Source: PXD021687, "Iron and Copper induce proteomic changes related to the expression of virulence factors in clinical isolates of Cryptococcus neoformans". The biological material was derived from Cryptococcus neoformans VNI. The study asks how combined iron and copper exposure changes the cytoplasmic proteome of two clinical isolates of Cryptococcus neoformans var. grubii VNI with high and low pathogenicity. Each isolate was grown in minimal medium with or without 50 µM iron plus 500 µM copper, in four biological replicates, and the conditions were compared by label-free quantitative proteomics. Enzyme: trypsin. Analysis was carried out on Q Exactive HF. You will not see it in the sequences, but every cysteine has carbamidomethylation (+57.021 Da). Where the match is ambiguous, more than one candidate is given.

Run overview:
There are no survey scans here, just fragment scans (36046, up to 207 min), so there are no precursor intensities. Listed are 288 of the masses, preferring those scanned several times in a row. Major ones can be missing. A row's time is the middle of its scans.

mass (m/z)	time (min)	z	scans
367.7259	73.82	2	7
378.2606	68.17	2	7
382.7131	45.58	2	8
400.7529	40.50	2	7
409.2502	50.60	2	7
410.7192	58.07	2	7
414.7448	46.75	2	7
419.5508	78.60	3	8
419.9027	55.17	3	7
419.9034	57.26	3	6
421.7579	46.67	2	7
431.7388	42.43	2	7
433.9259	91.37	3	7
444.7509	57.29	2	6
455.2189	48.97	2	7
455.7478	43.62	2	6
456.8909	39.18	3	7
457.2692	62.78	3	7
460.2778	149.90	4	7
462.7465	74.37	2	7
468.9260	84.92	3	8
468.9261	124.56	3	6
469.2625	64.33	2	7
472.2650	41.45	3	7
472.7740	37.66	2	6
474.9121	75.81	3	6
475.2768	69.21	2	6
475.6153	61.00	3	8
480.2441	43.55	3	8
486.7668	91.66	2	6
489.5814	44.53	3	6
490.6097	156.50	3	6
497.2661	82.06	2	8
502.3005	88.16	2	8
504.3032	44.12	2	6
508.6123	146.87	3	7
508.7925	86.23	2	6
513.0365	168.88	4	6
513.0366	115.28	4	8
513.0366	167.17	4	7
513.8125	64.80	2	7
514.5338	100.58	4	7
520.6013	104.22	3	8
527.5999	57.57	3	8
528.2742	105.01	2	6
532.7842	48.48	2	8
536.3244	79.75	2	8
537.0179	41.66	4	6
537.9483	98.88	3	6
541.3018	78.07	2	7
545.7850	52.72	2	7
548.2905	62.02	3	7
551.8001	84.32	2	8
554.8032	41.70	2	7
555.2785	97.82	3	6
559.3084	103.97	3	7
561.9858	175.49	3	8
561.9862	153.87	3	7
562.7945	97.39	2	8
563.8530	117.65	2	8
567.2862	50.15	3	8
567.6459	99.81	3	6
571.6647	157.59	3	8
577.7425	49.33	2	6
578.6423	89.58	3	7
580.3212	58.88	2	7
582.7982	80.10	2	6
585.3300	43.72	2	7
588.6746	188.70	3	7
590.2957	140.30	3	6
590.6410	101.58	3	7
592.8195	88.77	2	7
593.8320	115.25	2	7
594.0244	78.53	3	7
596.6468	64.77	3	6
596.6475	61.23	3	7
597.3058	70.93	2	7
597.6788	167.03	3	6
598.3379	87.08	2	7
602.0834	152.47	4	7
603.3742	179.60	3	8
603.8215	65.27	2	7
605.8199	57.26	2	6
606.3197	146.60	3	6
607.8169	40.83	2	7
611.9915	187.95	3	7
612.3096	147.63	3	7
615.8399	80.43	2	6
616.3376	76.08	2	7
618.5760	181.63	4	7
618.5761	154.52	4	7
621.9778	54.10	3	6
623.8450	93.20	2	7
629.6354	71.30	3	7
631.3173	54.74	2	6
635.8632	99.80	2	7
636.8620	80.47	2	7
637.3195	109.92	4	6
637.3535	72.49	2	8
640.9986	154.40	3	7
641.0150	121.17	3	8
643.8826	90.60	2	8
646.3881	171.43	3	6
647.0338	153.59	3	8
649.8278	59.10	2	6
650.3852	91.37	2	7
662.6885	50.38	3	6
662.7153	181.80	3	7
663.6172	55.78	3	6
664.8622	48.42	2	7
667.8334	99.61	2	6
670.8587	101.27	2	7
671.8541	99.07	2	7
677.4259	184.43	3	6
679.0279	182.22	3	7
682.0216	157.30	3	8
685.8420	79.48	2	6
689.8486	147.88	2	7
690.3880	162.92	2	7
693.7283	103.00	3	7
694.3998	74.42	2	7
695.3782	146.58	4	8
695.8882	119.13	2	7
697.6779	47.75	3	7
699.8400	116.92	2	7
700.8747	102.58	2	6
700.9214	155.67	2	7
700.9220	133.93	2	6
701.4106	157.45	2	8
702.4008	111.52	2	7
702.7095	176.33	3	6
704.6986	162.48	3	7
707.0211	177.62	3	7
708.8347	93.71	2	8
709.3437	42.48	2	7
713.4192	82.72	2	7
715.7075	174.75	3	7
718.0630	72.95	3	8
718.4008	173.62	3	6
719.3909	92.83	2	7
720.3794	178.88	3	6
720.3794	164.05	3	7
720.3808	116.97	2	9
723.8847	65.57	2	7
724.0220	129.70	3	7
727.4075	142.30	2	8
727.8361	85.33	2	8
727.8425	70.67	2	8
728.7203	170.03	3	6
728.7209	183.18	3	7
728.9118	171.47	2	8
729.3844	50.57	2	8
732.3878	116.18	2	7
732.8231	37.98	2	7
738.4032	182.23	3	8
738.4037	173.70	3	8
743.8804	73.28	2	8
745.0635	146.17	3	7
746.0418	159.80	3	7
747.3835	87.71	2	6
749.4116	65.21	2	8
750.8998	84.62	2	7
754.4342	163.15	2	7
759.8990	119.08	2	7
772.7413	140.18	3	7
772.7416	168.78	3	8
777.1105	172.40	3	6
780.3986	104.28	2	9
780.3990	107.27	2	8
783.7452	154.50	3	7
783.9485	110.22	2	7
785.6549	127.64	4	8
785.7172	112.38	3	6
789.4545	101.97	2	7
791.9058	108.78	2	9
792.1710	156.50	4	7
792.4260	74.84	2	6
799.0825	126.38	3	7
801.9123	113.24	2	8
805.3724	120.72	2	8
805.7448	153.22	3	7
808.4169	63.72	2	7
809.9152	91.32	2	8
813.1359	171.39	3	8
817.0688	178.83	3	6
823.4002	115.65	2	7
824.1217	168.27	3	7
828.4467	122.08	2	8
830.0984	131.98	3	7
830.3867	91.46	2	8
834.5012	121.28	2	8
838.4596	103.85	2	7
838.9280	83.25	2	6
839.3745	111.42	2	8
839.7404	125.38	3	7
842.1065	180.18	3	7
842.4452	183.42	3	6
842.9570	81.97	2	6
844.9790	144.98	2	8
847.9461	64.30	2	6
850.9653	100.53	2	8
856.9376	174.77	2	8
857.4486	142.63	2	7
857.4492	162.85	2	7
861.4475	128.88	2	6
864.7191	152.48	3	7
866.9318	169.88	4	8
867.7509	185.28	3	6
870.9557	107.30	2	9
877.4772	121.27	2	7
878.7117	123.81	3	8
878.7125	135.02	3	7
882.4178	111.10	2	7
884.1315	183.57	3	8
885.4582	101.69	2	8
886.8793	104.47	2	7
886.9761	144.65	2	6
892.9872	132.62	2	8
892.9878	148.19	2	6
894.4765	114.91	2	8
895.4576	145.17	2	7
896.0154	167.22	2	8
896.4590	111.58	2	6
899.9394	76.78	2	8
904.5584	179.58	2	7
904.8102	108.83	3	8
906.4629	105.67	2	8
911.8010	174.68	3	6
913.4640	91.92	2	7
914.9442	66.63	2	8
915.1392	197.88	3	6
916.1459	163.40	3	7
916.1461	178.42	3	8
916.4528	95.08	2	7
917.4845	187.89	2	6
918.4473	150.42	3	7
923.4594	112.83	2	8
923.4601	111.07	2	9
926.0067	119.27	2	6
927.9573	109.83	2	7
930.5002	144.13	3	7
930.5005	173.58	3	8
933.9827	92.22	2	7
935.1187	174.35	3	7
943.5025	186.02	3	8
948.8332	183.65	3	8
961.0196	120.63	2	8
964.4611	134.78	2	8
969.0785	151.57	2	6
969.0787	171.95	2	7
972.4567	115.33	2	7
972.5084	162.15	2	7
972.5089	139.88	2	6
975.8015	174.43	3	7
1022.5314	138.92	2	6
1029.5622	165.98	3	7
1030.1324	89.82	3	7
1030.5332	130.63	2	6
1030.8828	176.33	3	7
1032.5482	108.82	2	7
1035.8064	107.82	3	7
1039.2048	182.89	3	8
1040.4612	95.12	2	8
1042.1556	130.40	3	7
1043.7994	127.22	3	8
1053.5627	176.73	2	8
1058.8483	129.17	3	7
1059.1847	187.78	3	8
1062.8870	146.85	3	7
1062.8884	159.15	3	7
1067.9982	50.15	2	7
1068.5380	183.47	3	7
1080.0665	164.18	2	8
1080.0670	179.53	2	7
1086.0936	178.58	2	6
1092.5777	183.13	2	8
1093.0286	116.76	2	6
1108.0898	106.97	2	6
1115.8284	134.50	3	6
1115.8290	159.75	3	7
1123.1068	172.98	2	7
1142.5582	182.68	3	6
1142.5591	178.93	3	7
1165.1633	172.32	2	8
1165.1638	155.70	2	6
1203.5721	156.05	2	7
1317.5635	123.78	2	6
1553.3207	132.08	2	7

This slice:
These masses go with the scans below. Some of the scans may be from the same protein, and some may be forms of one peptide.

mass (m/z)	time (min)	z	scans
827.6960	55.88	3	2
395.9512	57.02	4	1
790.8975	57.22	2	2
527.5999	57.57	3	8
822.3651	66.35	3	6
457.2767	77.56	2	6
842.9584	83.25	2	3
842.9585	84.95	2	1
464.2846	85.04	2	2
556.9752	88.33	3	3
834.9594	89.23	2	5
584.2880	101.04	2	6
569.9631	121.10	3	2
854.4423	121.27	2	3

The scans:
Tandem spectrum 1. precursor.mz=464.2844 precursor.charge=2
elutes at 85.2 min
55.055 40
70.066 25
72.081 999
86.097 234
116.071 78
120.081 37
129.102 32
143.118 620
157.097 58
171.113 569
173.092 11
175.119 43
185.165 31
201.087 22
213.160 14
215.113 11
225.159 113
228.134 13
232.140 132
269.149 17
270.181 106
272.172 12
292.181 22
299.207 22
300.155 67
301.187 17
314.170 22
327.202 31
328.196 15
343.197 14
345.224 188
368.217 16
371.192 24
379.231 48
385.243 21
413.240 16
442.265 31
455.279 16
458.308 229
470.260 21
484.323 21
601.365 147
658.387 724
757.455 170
Peak assignments:
mz,ion
175.119,y1 +R
232.140,y2 +G
345.224,y3 +I
458.308,y4 +I
601.365,y5 +E[Methyl]
301.187,y5(2+)
658.387,y6 +G
757.455,y7 +V
379.231,y7(2+)
171.113,b2 +GL
270.181,b3 +V
327.202,b4 +G
470.260,b5 +E[Methyl]
215.113,y2-NH3
328.196,y3-NH3
292.181,y5-H2O(2+)
143.118,a2
299.207,a4
442.265,a5
455.279,precursor-H2O(2+)
129.102,int VG-CO
157.097,int VG
173.092,int GE[Methyl]-CO
185.165,int LV-CO
201.087,int GE[Methyl]
213.160,int LV
300.155,int VGE[Methyl]
314.170,int GE[Methyl]I
413.240,int LVGE[Methyl]
72.081,Imm-V
86.097,Imm-L/I
Leading candidate: GLVGE[Methyl]IIGR, probability 0.90

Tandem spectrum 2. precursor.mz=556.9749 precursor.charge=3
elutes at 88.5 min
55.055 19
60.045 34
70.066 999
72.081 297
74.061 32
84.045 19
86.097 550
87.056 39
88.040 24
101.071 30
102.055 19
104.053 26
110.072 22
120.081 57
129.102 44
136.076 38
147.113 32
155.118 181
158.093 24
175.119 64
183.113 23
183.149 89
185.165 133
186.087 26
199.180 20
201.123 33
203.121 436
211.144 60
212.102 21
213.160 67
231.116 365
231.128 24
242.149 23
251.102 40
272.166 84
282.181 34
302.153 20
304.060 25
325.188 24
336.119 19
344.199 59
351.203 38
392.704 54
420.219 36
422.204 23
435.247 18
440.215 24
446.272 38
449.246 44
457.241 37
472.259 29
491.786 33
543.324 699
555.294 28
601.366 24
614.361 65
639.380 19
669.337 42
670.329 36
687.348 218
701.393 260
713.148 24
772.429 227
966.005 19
Peak assignments:
mz,ion
175.119,y1 +R
446.272,y4 +GTI
543.324,y5 +P
272.166,y5(2+)
614.361,y6 +A
701.393,y7 +S
351.203,y7(2+)
772.429,y8 +A
491.786,y10(2+) +PL
231.116,b2 +VM
344.199,b3 +L
472.259,b5 +GA
687.348,b7 +TN
158.093,y1-NH3
555.294,b6-H2O
669.337,b7-H2O
203.121,a2
183.149,int PL-CO
211.144,int PL
212.102,int NP
242.149,int LGA
282.181,int PLA
302.153,int MLG
325.188,int NPL
60.045,Imm-S
70.066,Imm-P
72.081,Imm-V
74.061,Imm-T
86.097,Imm-L/I
87.056,Imm-N
104.053,Imm-M
Leading candidate: VMLGATNPLASAPGTIR, probability 0.99

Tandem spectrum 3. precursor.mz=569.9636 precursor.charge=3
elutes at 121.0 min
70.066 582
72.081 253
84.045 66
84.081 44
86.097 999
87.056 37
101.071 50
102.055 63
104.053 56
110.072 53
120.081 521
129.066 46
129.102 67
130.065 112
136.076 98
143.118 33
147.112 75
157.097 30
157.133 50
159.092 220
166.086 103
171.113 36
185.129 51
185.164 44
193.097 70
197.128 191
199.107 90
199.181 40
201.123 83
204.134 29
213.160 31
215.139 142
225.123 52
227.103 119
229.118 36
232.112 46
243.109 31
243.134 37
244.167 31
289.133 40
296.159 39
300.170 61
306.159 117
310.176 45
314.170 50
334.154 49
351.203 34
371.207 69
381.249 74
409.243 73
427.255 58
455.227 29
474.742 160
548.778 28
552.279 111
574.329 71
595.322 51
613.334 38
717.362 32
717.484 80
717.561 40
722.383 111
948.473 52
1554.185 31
Peak assignments:
mz,ion
147.112,y1 +K
310.176,y2 +Y
552.279,y4 +NQ
722.383,y6 +GI
948.473,y8 +PE
474.742,y8(2+)
243.134,b2 +EI
314.170,b3 +A
427.255,b4 +L
613.334,b5 +W
129.102,y1-H2O
225.123,b2-H2O
296.159,b3-H2O
409.243,b4-H2O
595.322,b5-H2O
102.055,a1
215.139,a2
143.118,int GI-CO
157.133,int IA-CO
171.113,int GI
185.129,int IA
199.107,int PE-CO
227.103,int PE
243.109,int NQ
300.170,int LW
306.159,int WF-CO
334.154,int WF
371.207,int ALW
70.066,Imm-P
84.045,Imm-E-H2O
84.081,Imm-K-NH3
86.097,Imm-L/I
87.056,Imm-N
101.071,Imm-Q
120.081,Imm-F
136.076,Imm-Y
159.092,Imm-W
Leading candidate: EIALWFPEGINQYK, probability 0.99

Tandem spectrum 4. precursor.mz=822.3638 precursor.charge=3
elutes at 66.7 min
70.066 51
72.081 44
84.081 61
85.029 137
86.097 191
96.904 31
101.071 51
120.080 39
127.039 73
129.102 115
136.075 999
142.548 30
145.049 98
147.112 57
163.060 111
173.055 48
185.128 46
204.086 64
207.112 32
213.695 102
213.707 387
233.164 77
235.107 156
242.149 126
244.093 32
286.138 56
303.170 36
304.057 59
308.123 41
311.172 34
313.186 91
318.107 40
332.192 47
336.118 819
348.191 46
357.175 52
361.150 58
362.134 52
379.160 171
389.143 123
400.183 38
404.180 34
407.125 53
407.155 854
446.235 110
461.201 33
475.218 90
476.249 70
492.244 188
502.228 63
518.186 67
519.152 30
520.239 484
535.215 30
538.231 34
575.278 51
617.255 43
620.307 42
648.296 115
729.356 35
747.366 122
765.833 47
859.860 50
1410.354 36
Peak assignments:
mz,ion
147.112,y1 +K
332.192,y3 +GQ
446.235,y4 +N
575.278,y5 +E
765.833,y14(2+)
859.860,y16(2+) +GM
173.055,b2 +GD
336.118,b3 +Y
407.155,b4 +A
520.239,b5 +L
648.296,b6 +Q
747.366,b7 +V
129.102,y1-H2O
318.107,b3-H2O
389.143,b4-H2O
502.228,b5-H2O
729.356,b7-H2O
308.123,a3
379.160,a4
492.244,a5
620.307,a6
185.128,int AL
207.112,int YA-CO
235.107,int YA
242.149,int LQ
244.093,int EN
313.186,int ALQ
348.191,int YAL
400.183,int VENG
476.249,int YALQ
72.081,Imm-V
84.081,Imm-K-NH3
86.097,Imm-L/I
101.071,Imm-Q
136.075,Imm-Y
Leading candidate: GDYALQVGMNVCHGSDSVENGQK, probability 0.99

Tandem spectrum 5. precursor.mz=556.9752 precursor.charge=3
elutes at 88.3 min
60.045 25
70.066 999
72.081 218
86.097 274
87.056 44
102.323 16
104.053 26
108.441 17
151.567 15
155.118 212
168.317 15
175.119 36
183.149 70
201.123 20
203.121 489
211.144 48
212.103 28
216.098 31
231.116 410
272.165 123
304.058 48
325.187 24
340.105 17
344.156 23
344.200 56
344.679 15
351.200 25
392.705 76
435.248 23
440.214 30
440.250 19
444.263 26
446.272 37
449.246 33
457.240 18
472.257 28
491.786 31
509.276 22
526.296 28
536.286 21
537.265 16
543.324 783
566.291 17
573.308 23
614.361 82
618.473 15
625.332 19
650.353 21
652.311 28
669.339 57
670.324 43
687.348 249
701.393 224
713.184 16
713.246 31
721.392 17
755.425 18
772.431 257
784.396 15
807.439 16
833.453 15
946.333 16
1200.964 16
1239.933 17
Same precursor as scan 2 and at about the same time. The peaks in common include scan 2's y4, y5, y5(2+), y6, y7, y7(2+), y8 and y10(2+).
Peak assignments:
mz,ion
175.119,y1 +R
446.272,y4 +GTI
543.324,y5 +P
272.165,y5(2+)
614.361,y6 +A
701.393,y7 +S
351.200,y7(2+)
772.431,y8 +A
491.786,y10(2+) +PL
231.116,b2 +VM
344.200,b3 +L
472.257,b5 +GA
573.308,b6 +T
687.348,b7 +N
784.396,b8 +P
526.296,y5-NH3
669.339,b7-H2O
670.324,b7-NH3
203.121,a2
444.263,a5
183.149,int PL-CO
211.144,int PL
212.103,int NP
216.098,int TN
325.187,int NPL
344.156,int GATN
440.250,int PLASA
60.045,Imm-S
70.066,Imm-P
72.081,Imm-V
86.097,Imm-L/I
87.056,Imm-N
104.053,Imm-M
Leading candidate: VMLGATNPLASAPGTIR, probability 0.99

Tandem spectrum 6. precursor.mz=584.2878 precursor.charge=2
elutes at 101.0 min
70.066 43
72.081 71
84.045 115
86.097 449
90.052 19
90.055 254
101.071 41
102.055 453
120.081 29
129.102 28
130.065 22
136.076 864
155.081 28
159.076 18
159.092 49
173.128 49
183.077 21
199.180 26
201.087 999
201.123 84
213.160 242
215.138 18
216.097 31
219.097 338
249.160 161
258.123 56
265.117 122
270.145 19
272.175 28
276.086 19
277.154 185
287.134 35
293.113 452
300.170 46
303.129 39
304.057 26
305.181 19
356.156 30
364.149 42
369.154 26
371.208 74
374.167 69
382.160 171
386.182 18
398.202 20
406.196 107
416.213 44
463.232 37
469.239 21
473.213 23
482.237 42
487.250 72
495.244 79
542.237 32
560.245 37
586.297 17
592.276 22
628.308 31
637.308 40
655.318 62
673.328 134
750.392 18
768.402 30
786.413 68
Peak assignments:
mz,ion
90.055,y1 +A
219.097,y2 +E
382.160,y3 +Y
495.244,y4 +L
201.123,b2 +LS
416.213,b4 +SQ
487.250,b5 +A
673.328,b6 +W
786.413,b7 +L
201.087,y2-H2O
364.149,y3-H2O
270.145,b3-H2O
398.202,b4-H2O
469.239,b5-H2O
655.318,b6-H2O
768.402,b7-H2O
173.128,a2
216.097,int SQ
249.160,int LY-CO
258.123,int AW
265.117,int YE-CO
272.175,int WL-CO
277.154,int LY
287.134,int SQA
293.113,int YE
300.170,int WL
303.129,int SSQ
371.208,int AWL
374.167,int SSQA
386.182,int QAW
406.196,int LYE
463.232,int WLY
473.213,int SQAW
592.276,int WLYE
84.045,Imm-E-H2O
86.097,Imm-L/I
101.071,Imm-Q
102.055,Imm-E
136.076,Imm-Y
159.092,Imm-W
Leading candidate: LSSQAWLYEA, probability 0.99

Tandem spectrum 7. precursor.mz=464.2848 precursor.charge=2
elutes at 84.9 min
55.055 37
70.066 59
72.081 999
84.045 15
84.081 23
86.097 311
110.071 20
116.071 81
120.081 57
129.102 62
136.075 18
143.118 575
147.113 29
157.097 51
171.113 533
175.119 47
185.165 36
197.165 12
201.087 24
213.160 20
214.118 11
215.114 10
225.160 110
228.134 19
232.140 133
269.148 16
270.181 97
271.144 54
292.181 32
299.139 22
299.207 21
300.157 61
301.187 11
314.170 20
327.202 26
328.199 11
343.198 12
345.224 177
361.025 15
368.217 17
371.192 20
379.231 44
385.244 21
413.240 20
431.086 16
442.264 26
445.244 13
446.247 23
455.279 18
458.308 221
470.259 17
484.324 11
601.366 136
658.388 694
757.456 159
Same precursor as scan 1 and at about the same time. The peaks in common include that scan's y2, y3, y4, y5, y5(2+), y6, y7 and y7(2+).
Peak assignments:
mz,ion
175.119,y1 +R
232.140,y2 +G
345.224,y3 +I
458.308,y4 +I
601.366,y5 +E[Methyl]
301.187,y5(2+)
658.388,y6 +G
757.456,y7 +V
379.231,y7(2+)
171.113,b2 +GL
270.181,b3 +V
327.202,b4 +G
470.259,b5 +E[Methyl]
215.114,y2-NH3
328.199,y3-NH3
292.181,y5-H2O(2+)
143.118,a2
299.207,a4
442.264,a5
455.279,precursor-H2O(2+)
129.102,int VG-CO
157.097,int VG
185.165,int LV-CO
201.087,int GE[Methyl]
213.160,int LV
300.157,int VGE[Methyl]
314.170,int GE[Methyl]I
413.240,int LVGE[Methyl]
72.081,Imm-V
86.097,Imm-L/I
Leading candidate: GLVGE[Methyl]IIGR, probability 0.90

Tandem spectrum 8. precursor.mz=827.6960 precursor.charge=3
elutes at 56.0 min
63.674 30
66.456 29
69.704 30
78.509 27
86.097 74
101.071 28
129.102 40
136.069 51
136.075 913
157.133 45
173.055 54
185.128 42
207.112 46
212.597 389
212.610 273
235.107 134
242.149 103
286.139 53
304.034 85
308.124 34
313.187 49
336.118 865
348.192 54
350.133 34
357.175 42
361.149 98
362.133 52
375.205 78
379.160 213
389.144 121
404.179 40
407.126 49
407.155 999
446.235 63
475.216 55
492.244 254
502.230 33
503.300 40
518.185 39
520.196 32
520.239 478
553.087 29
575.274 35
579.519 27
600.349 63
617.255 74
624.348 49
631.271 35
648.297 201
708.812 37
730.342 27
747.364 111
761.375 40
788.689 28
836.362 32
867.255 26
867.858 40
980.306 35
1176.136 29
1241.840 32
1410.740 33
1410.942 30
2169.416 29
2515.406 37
Relative to scan 4, the neutral mass is about 16.00 Da heavier. The peaks in common include scan 4's b2, b3, b4, b5, b6, b7, y4 and y5. Shifted by that mass, divided by the ion's charge: that scan's y16(2+) to 867.858.
Peak assignments:
mz,ion
446.235,y4
575.274,y5 +E
761.375,y7 +SV
708.812,y13(2+)
867.858,y16(2+) +GM[Oxidation]N
173.055,b2 +GD
336.118,b3 +Y
407.155,b4 +A
520.239,b5 +L
648.297,b6 +Q
747.364,b7 +V
129.102,y1-H2O
389.144,b4-H2O
502.230,b5-H2O
631.271,b6-NH3
730.342,b7-NH3
308.124,a3
379.160,a4
492.244,a5
157.133,int AL-CO
185.128,int AL
207.112,int YA-CO
235.107,int YA
242.149,int LQ
313.187,int ALQ
348.192,int YAL
350.133,int DYA
86.097,Imm-L/I
101.071,Imm-Q
136.075,Imm-Y
Leading candidate: GDYALQVGM[Oxidation]NVCHGSDSVENGQK, probability 0.90

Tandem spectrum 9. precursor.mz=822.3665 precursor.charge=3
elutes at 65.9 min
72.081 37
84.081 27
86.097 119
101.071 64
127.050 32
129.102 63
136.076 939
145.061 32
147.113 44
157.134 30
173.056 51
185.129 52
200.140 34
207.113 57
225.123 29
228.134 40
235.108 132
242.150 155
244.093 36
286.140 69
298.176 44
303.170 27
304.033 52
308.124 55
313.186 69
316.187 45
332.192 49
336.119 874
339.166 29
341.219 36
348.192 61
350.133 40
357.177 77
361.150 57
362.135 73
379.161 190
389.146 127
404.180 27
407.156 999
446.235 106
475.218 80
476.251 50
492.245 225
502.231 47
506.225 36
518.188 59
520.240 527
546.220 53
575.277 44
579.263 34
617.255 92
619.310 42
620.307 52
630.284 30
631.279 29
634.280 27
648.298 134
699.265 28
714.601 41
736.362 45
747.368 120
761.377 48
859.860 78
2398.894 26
The same precursor as scan 4. The peaks in common include that scan's b5, b6, b7, y1, y3, y4, y5 and y16(2+).
Peak assignments:
mz,ion
147.113,y1 +K
332.192,y3 +GQ
446.235,y4 +N
575.277,y5 +E
761.377,y7 +SV
579.263,y11(2+)
859.860,y16(2+)
173.056,b2 +GD
336.119,b3 +Y
407.156,b4 +A
520.240,b5 +L
648.298,b6 +Q
747.368,b7 +V
129.102,y1-H2O
389.146,b4-H2O
502.231,b5-H2O
630.284,b6-H2O
145.061,a2
308.124,a3
379.161,a4
492.245,a5
620.307,a6
157.134,int AL-CO
185.129,int AL
200.140,int QV-CO
207.113,int YA-CO
228.134,int QV
235.108,int YA
242.150,int LQ
244.093,int EN
313.186,int ALQ
341.219,int LQV
348.192,int YAL
350.133,int DYA
476.251,int YALQ
72.081,Imm-V
84.081,Imm-K-NH3
86.097,Imm-L/I
101.071,Imm-Q
136.076,Imm-Y
Leading candidate: GDYALQVGMNVCHGSDSVENGQK, probability 0.99

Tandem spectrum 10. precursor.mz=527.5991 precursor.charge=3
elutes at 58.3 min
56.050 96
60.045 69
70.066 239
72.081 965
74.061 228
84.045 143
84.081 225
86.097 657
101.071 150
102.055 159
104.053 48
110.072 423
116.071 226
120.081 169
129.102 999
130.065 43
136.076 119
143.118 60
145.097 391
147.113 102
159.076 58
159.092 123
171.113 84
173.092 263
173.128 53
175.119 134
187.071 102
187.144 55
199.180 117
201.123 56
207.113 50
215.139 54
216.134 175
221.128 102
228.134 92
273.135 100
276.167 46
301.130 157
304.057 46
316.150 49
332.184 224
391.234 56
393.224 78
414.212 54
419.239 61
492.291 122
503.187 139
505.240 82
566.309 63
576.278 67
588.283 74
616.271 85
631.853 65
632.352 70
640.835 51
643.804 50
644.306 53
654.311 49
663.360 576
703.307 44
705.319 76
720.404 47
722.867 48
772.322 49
Peak assignments:
mz,ion
175.119,y1 +R
419.239,y3 +FP
566.309,y4 +F
663.360,y5 +P
332.184,y5(2+)
640.835,y11(2+)
301.130,b2 +HY
503.187,b4 +SD
616.271,b5 +L
703.307,b6 +S
772.322,b7-H2O
273.135,a2
316.150,int SDL
60.045,Imm-S
70.066,Imm-P
84.081,Imm-K-NH3
86.097,Imm-L/I
110.072,Imm-H
120.081,Imm-F
136.076,Imm-Y
Leading candidate: HYSDLSSKPFFPR, probability 0.99

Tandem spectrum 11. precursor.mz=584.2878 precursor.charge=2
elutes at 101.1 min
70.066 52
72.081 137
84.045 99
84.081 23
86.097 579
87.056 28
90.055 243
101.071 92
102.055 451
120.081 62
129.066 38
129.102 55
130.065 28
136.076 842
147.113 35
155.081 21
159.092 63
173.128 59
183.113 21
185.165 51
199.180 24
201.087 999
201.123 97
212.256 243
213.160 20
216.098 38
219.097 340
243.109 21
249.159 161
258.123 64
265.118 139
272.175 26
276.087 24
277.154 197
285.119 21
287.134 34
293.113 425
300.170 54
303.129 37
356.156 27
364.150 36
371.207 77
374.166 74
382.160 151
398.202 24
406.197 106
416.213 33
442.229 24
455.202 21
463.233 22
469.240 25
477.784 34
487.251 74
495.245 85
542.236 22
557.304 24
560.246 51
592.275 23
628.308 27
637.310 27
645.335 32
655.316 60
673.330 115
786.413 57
Same precursor as scan 6 and at about the same time. The peaks in common include scan 6's b4, b5, b6, b7, y1, y2, y3 and y4.
Peak assignments:
mz,ion
90.055,y1 +A
219.097,y2 +E
382.160,y3 +Y
495.245,y4 +L
201.123,b2 +LS
416.213,b4 +SQ
487.251,b5 +A
673.330,b6 +W
786.413,b7 +L
201.087,y2-H2O
364.150,y3-H2O
183.113,b2-H2O
398.202,b4-H2O
469.240,b5-H2O
655.316,b6-H2O
173.128,a2
645.335,a6
216.098,int SQ
249.159,int LY-CO
258.123,int AW
265.118,int YE-CO
272.175,int WL-CO
277.154,int LY
285.119,int SSQ-H2O
287.134,int SQA
293.113,int YE
300.170,int WL
303.129,int SSQ
371.207,int AWL
374.166,int SSQA
406.197,int LYE
463.233,int WLY
592.275,int WLYE
84.045,Imm-E-H2O
86.097,Imm-L/I
101.071,Imm-Q
102.055,Imm-E
136.076,Imm-Y
159.092,Imm-W
Leading candidate: LSSQAWLYEA, probability 0.99

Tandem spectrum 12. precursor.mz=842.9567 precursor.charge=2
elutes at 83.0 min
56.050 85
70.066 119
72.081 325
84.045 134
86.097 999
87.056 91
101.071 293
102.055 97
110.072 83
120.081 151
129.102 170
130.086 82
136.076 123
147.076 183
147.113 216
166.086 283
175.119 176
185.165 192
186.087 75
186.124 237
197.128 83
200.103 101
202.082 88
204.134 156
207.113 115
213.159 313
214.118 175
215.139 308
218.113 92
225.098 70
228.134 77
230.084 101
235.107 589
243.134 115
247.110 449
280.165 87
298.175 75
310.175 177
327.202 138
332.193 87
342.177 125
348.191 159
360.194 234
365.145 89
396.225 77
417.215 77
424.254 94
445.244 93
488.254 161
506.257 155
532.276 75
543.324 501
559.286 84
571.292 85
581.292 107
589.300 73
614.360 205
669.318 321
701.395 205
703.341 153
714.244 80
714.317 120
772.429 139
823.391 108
Against scan 5, the neutral mass is about 16.00 Da heavier. Shared peaks include scan 5's y1, y5, y6, y7 and y8. Shifted by that mass: scan 5's b2 to 247.110, b3 to 360.194, b5 to 488.254, b6 to 589.300, b7 to 703.341.
Peak assignments:
mz,ion
175.119,y1 +R
543.324,y5
614.360,y6 +A
701.395,y7 +S
772.429,y8 +A
247.110,b2 +VM[Oxidation]
360.194,b3 +L
417.215,b4 +G
488.254,b5 +A
589.300,b6 +T
703.341,b7 +N
424.254,b5-CH4SO
571.292,b6-H2O
396.225,int NPLA
70.066,Imm-P
72.081,Imm-V
86.097,Imm-L/I
87.056,Imm-N
Leading candidate: VM[Oxidation]LGATNPLASAPGTIR, probability 0.99

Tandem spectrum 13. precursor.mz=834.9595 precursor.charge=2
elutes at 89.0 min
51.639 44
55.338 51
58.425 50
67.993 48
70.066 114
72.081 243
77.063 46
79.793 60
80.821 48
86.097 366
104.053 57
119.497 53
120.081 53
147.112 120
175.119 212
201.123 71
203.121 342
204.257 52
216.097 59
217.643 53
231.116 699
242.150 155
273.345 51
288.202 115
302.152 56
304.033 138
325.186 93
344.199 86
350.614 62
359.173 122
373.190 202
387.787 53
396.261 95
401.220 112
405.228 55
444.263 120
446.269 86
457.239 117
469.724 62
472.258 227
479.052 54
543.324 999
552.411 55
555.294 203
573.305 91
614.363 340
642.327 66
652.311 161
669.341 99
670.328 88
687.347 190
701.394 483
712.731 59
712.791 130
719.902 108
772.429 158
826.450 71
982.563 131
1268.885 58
The same neutral mass as scan 5, at another charge. Recurring here: that scan's b6, b7, y1, y4, y5, y6, y7 and y8.
Peak assignments:
mz,ion
175.119,y1 +R
288.202,y2 +I
446.269,y4 +GT
543.324,y5 +P
614.363,y6 +A
701.394,y7 +S
772.429,y8 +A
982.563,y10 +PL
719.902,y15(2+)
231.116,b2 +VM
344.199,b3 +L
401.220,b4 +G
472.258,b5 +A
573.305,b6 +T
687.347,b7 +N
555.294,b6-H2O
669.341,b7-H2O
203.121,a2
444.263,a5
826.450,precursor-NH3(2+)
216.097,int TN
242.150,int LGA
302.152,int MLG
325.186,int NPL
373.190,int MLGA
70.066,Imm-P
72.081,Imm-V
86.097,Imm-L/I
104.053,Imm-M
Leading candidate: VMLGATNPLASAPGTIR, probability 0.99

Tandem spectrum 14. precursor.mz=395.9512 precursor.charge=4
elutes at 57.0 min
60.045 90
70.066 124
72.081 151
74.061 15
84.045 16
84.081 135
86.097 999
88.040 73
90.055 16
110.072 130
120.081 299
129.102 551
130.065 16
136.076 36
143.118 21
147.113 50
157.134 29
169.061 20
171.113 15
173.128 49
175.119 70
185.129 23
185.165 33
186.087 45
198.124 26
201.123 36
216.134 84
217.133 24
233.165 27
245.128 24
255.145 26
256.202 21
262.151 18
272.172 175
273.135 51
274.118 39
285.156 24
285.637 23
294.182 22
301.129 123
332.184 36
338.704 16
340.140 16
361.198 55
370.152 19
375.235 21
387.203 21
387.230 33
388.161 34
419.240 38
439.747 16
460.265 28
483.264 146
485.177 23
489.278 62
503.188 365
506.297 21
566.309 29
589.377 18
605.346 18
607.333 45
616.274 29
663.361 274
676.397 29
The same neutral mass as scan 10, at another charge. The peaks in common include scan 10's b2, b4, b5, y1, y3, y4, y5 and y5(2+).
Peak assignments:
mz,ion
175.119,y1 +R
272.172,y2 +P
419.240,y3 +F
566.309,y4 +F
663.361,y5 +P
332.184,y5(2+)
439.747,y7(2+) +SK
483.264,y8(2+) +S
301.129,b2 +HY
388.161,b3 +S
503.188,b4 +D
616.274,b5 +L
255.145,y2-NH3
370.152,b3-H2O
485.177,b4-H2O
273.135,a2
173.128,int LS-CO
198.124,int SK-H2O
201.123,int LS
216.134,int SK
217.133,int PF-CO
245.128,int PF
60.045,Imm-S
70.066,Imm-P
84.081,Imm-K-NH3
86.097,Imm-L/I
88.040,Imm-D
110.072,Imm-H
120.081,Imm-F
136.076,Imm-Y
Leading candidate: HYSDLSSKPFFPR, probability 0.99

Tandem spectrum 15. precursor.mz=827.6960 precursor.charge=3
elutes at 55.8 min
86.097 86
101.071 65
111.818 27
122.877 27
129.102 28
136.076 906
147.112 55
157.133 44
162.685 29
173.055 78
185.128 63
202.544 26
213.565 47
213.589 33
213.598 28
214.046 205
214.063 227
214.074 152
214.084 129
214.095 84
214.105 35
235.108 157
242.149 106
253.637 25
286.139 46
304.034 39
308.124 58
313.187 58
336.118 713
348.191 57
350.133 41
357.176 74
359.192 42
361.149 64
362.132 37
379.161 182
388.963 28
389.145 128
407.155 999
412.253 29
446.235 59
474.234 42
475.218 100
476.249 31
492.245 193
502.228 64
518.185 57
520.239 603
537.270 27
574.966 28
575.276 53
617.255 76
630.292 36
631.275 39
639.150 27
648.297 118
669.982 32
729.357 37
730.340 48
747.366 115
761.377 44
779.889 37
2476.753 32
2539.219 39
Same precursor as scan 8 and at about the same time. The peaks in common include that scan's b3, b4, b5, b6, b7, y4, y5 and y7.
Peak assignments:
mz,ion
147.112,y1 +K
446.235,y4 +NGQ
575.276,y5 +E
761.377,y7 +SV
173.055,b2 +GD
336.118,b3 +Y
407.155,b4 +A
520.239,b5 +L
648.297,b6 +Q
747.366,b7 +V
129.102,y1-H2O
389.145,b4-H2O
502.228,b5-H2O
630.292,b6-H2O
631.275,b6-NH3
729.357,b7-H2O
730.340,b7-NH3
308.124,a3
379.161,a4
492.245,a5
157.133,int AL-CO
185.128,int AL
235.108,int YA
242.149,int LQ
313.187,int ALQ
348.191,int YAL
350.133,int DYA
412.253,int ALQV
476.249,int YALQ
86.097,Imm-L/I
101.071,Imm-Q
136.076,Imm-Y
Leading candidate: GDYALQVGM[Oxidation]NVCHGSDSVENGQK, probability 0.90

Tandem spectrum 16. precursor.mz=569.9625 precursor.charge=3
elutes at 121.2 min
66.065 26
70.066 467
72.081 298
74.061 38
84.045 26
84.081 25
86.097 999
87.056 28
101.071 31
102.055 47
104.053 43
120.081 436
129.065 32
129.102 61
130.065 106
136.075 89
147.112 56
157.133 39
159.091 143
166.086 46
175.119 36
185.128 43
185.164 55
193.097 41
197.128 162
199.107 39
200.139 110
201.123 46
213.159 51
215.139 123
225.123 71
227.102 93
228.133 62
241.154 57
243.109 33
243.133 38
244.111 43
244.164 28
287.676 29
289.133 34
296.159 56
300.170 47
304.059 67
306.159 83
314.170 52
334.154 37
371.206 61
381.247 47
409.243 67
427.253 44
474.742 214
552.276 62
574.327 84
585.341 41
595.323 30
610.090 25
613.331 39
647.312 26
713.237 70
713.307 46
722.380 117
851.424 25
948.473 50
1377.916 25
The same precursor as scan 3 and at about the same time. Recurring here: that scan's b3, b4, b5, y1, y4, y6, y8 and y8(2+).
Peak assignments:
mz,ion
147.112,y1 +K
74.061,y1(2+)
552.276,y4 +NQY
722.380,y6 +GI
851.424,y7 +E
948.473,y8 +P
474.742,y8(2+)
243.133,b2 +EI
314.170,b3 +A
427.253,b4 +L
613.331,b5 +W
129.102,y1-H2O
225.123,b2-H2O
296.159,b3-H2O
409.243,b4-H2O
595.323,b5-H2O
102.055,a1
215.139,a2
585.341,a5
157.133,int IA-CO
185.128,int IA
199.107,int PE-CO
200.139,int IN-CO
227.102,int PE
228.133,int IN
243.109,int NQ
300.170,int LW
306.159,int WF-CO
334.154,int WF
371.206,int ALW
70.066,Imm-P
84.045,Imm-E-H2O
84.081,Imm-K-NH3
86.097,Imm-L/I
87.056,Imm-N
101.071,Imm-Q
120.081,Imm-F
136.075,Imm-Y
159.091,Imm-W
Leading candidate: EIALWFPEGINQYK, probability 0.99

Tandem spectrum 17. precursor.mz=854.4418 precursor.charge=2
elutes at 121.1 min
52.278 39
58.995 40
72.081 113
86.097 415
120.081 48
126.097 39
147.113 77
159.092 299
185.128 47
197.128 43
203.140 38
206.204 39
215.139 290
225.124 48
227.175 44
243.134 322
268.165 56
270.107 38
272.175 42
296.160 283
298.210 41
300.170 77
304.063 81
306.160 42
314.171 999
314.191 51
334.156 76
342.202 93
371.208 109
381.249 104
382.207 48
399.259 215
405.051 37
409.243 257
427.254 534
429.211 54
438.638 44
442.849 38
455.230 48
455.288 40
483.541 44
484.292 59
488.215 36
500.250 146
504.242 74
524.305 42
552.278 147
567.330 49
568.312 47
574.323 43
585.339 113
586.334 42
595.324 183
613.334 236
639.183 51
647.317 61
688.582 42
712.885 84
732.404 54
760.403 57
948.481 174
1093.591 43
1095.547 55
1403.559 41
Same neutral mass as scan 3, at another charge and at about the same time. The peaks in common include scan 3's b2, b3, b4, b5, y1, y4 and y8.
Peak assignments:
mz,ion
147.113,y1 +K
552.278,y4 +NQY
948.481,y8
1095.547,y9 +F
243.134,b2 +EI
314.171,b3 +A
427.254,b4 +L
613.334,b5 +W
760.403,b6 +F
225.124,b2-H2O
296.160,b3-H2O
409.243,b4-H2O
595.324,b5-H2O
215.139,a2
399.259,a4
585.339,a5
732.404,a6
185.128,int IA
272.175,int LW-CO
298.210,int IAL
300.170,int LW
306.160,int WF-CO
334.156,int WF
371.208,int ALW
484.292,int IALW
86.097,Imm-L/I
120.081,Imm-F
159.092,Imm-W
Leading candidate: EIALWFPEGINQYK, probability 0.99

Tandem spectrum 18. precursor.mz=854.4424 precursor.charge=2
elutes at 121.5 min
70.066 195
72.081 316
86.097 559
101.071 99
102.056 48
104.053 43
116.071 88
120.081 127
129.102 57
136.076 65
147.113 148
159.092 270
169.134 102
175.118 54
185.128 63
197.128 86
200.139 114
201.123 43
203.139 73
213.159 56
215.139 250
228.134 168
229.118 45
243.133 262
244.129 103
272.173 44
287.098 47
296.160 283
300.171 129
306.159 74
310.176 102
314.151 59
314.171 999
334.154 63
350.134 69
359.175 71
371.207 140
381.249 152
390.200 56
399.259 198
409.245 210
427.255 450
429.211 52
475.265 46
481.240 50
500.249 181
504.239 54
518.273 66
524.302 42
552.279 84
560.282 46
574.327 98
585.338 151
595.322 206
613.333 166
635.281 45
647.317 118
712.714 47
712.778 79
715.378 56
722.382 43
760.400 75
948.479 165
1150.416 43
The same precursor as scan 17 and at about the same time. Recurring here: scan 17's b2, b3, b4, b5, b6, y1, y4 and y8.
Peak assignments:
mz,ion
147.113,y1 +K
310.176,y2 +Y
552.279,y4 +NQ
722.382,y6 +GI
948.479,y8 +PE
243.133,b2 +EI
314.171,b3 +A
427.255,b4 +L
613.333,b5 +W
760.400,b6 +F
129.102,y1-H2O
296.160,b3-H2O
409.245,b4-H2O
595.322,b5-H2O
102.056,a1
215.139,a2
399.259,a4
585.338,a5
185.128,int IA
200.139,int IN-CO
228.134,int IN
272.173,int LW-CO
300.171,int LW
306.159,int WF-CO
334.154,int WF
371.207,int ALW
518.273,int ALWF
70.066,Imm-P
86.097,Imm-L/I
101.071,Imm-Q
120.081,Imm-F
136.076,Imm-Y
159.092,Imm-W
Leading candidate: EIALWFPEGINQYK, probability 0.99

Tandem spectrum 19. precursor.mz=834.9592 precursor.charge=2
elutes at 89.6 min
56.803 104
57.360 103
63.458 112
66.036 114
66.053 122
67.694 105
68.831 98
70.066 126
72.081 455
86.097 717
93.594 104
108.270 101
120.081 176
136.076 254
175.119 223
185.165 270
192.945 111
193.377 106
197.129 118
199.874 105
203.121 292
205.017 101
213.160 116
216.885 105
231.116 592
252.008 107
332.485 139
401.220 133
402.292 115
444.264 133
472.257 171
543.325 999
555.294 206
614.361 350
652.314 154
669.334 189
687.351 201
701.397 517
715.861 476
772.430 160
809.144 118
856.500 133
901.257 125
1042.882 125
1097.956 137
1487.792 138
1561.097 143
Same neutral mass as scan 5, at another charge. Shared peaks include that scan's b2, b5, b7, y1, y5, y6, y7 and y8.
Peak assignments:
mz,ion
175.119,y1 +R
543.325,y5
614.361,y6 +A
701.397,y7 +S
772.430,y8 +A
231.116,b2 +VM
401.220,b4 +LG
472.257,b5 +A
687.351,b7 +TN
555.294,b6-H2O
669.334,b7-H2O
203.121,a2
444.264,a5
70.066,Imm-P
72.081,Imm-V
86.097,Imm-L/I
Leading candidate: VMLGATNPLASAPGTIR, probability 0.99

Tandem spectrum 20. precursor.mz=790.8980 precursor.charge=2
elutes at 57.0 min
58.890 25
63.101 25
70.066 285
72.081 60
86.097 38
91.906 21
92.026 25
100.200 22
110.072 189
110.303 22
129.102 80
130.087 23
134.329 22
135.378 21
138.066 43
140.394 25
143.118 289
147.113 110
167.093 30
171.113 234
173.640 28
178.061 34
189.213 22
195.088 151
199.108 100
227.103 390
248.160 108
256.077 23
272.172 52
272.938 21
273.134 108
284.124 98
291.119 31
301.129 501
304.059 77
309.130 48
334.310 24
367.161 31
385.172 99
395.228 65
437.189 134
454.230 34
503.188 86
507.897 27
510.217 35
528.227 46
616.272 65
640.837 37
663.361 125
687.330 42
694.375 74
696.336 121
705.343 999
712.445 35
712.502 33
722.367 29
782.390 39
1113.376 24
The same neutral mass as scan 14, at another charge and at about the same time. The peaks in common include scan 14's b2, b4, b5, y2 and y5.
Peak assignments:
mz,ion
272.172,y2 +PR
663.361,y5 +PFF
640.837,y11(2+)
722.367,y12(2+) +Y
301.129,b2 +HY
503.188,b4 +SD
616.272,b5 +L
273.134,a2
782.390,precursor-NH3(2+)
70.066,Imm-P
86.097,Imm-L/I
110.072,Imm-H
Leading candidate: HYSDLSSKPFFPR, probability 0.99

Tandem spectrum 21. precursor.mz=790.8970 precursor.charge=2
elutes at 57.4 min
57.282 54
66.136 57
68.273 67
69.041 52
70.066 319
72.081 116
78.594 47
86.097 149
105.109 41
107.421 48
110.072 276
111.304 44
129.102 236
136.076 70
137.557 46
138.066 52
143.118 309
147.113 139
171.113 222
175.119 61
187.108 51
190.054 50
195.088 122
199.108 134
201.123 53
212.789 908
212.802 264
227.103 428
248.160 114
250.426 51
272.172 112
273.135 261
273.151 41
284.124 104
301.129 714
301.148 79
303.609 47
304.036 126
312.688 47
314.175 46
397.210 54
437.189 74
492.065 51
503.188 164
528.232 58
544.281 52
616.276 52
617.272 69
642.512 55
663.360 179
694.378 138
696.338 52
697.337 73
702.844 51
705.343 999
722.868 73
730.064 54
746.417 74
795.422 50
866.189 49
Same precursor as scan 20 and at about the same time. Shared peaks include that scan's b2, b4, b5, y2 and y5.
Peak assignments:
mz,ion
175.119,y1 +R
272.172,y2 +P
663.360,y5 +PFF
301.129,b2 +HY
503.188,b4 +SD
616.276,b5 +L
273.135,a2
70.066,Imm-P
86.097,Imm-L/I
110.072,Imm-H
136.076,Imm-Y
Leading candidate: HYSDLSSKPFFPR, probability 0.99

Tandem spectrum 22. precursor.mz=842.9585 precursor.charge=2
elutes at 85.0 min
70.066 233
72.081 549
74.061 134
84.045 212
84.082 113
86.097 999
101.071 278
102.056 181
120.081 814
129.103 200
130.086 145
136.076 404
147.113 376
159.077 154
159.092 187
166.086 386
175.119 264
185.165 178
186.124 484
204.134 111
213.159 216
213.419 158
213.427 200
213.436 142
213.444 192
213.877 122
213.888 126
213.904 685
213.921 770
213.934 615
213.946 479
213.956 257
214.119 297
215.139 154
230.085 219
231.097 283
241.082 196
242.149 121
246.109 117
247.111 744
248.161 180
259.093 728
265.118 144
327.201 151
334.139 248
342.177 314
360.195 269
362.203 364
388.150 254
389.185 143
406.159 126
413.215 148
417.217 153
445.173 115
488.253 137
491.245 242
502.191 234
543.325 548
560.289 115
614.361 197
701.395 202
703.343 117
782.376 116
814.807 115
Same precursor as scan 12, but 2 min later. The peaks in common include scan 12's b3, b4, b5, b7, y1, y5, y6 and y7.
Peak assignments:
mz,ion
175.119,y1 +R
543.325,y5
614.361,y6 +A
701.395,y7 +S
247.111,b2 +VM[Oxidation]
360.195,b3 +L
417.217,b4 +G
488.253,b5 +A
703.343,b7 +TN
242.149,int LGA
389.185,int M[Oxidation]LGA
70.066,Imm-P
72.081,Imm-V
74.061,Imm-T
86.097,Imm-L/I
Leading candidate: VM[Oxidation]LGATNPLASAPGTIR, probability 0.99

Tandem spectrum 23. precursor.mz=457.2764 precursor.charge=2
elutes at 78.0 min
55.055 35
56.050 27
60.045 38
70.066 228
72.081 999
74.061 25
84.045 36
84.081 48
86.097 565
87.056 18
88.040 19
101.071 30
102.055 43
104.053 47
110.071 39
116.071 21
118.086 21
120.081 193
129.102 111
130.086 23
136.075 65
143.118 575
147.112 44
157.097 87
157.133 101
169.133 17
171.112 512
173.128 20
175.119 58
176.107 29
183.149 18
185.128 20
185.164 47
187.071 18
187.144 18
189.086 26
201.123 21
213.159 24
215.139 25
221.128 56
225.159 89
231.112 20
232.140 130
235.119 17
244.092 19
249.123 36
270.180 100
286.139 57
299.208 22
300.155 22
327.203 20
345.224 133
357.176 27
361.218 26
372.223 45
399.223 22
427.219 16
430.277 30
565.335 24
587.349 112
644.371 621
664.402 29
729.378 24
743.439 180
Against scan 1, this peptide measures about 14.02 Da lighter. Shared peaks include scan 1's b2, b3, b4, y1, y2 and y3. Moved by the same mass, divided by the ion's charge: that scan's y5 to 587.349, y6 to 644.371, y7 to 743.439, y7(2+) to 372.223.
Peak assignments:
mz,ion
175.119,y1 +R
232.140,y2 +G
345.224,y3 +I
587.349,y5 +EI
644.371,y6 +G
743.439,y7 +V
372.223,y7(2+)
171.112,b2 +GL
270.180,b3 +V
327.203,b4 +G
664.402,b7-H2O
143.118,a2
299.208,a4
129.102,int VG-CO
157.097,int VG
185.164,int LV-CO
187.071,int GE
213.159,int LV
286.139,int VGE
300.155,int GEI
399.223,int LVGE
72.081,Imm-V
84.045,Imm-E-H2O
86.097,Imm-L/I
102.055,Imm-E
Leading candidate: GLVGEIIGR, probability 0.99

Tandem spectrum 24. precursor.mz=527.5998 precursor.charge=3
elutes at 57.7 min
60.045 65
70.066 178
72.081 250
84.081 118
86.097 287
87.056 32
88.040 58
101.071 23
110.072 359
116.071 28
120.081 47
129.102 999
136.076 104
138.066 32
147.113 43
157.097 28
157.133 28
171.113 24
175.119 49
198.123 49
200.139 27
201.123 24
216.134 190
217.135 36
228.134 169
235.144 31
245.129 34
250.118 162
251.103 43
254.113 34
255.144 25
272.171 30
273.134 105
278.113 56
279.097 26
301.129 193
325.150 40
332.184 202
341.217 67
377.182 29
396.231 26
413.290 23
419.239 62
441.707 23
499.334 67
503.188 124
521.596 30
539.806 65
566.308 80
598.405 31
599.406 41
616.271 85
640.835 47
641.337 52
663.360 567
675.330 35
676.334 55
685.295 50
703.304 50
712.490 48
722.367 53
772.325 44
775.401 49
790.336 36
The same neutral mass as scan 14, at another charge. Shared peaks include that scan's b4, b5, y1, y2, y3, y4, y5 and y5(2+).
Peak assignments:
mz,ion
175.119,y1 +R
272.171,y2 +P
419.239,y3 +F
566.308,y4 +F
663.360,y5 +P
332.184,y5(2+)
396.231,y6(2+) +K
539.806,y9(2+) +LSS
640.835,y11(2+) +SD
722.367,y12(2+) +Y
301.129,b2 +HY
503.188,b4 +SD
616.271,b5 +L
703.304,b6 +S
790.336,b7 +S
255.144,y2-NH3
685.295,b6-H2O
772.325,b7-H2O
273.134,a2
521.596,precursor-H2O(3+)
198.123,int SK-H2O
201.123,int LS
216.134,int SK
217.135,int PF-CO
245.129,int PF
251.103,int YS
60.045,Imm-S
70.066,Imm-P
84.081,Imm-K-NH3
86.097,Imm-L/I
88.040,Imm-D
110.072,Imm-H
120.081,Imm-F
136.076,Imm-Y
641.337,y11(2+) isotope
Leading candidate: HYSDLSSKPFFPR, probability 0.99

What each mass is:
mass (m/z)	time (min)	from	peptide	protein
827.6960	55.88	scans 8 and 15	GDYALQVGM[Oxidation]NVCHGSDSVENGQK	Nucleoside diphosphate kinase (J9VM42)
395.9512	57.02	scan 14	HYSDLSSKPFFPR	Nucleoside diphosphate kinase (J9VM42)
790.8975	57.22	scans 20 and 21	HYSDLSSKPFFPR	Nucleoside diphosphate kinase (J9VM42)
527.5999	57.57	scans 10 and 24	HYSDLSSKPFFPR	Nucleoside diphosphate kinase (J9VM42)
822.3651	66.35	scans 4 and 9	GDYALQVGMNVCHGSDSVENGQK	Nucleoside diphosphate kinase (J9VM42)
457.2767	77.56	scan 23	GLVGEIIGR	Nucleoside diphosphate kinase (J9VM42)
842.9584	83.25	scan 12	VM[Oxidation]LGATNPLASAPGTIR	Nucleoside diphosphate kinase (J9VM42)
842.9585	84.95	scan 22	VM[Oxidation]LGATNPLASAPGTIR	Nucleoside diphosphate kinase (J9VM42)
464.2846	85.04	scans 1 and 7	GLVGE[Methyl]IIGR	Nucleoside diphosphate kinase (J9VM42)
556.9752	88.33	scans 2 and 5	VMLGATNPLASAPGTIR	Nucleoside diphosphate kinase (J9VM42)
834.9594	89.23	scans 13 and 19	VMLGATNPLASAPGTIR	Nucleoside diphosphate kinase (J9VM42)
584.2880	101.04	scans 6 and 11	LSSQAWLYEA	Nucleoside diphosphate kinase (J9VM42)
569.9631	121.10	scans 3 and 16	EIALWFPEGINQYK	Nucleoside diphosphate kinase (J9VM42)
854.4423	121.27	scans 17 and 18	EIALWFPEGINQYK	Nucleoside diphosphate kinase (J9VM42)

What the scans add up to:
- Scans 1, 2, 3, 4, 5, 6, 7, 8, 9, 10, 11, 12, 13, 14, 15, 16, 17, 18, 19, 20, 21, 22, 23 and 24: 6 peptides of Nucleoside diphosphate kinase (CNAG_02285, J9VM42). These scans cover residues 19-27, 51-63 and 89-152 of its 152 residues.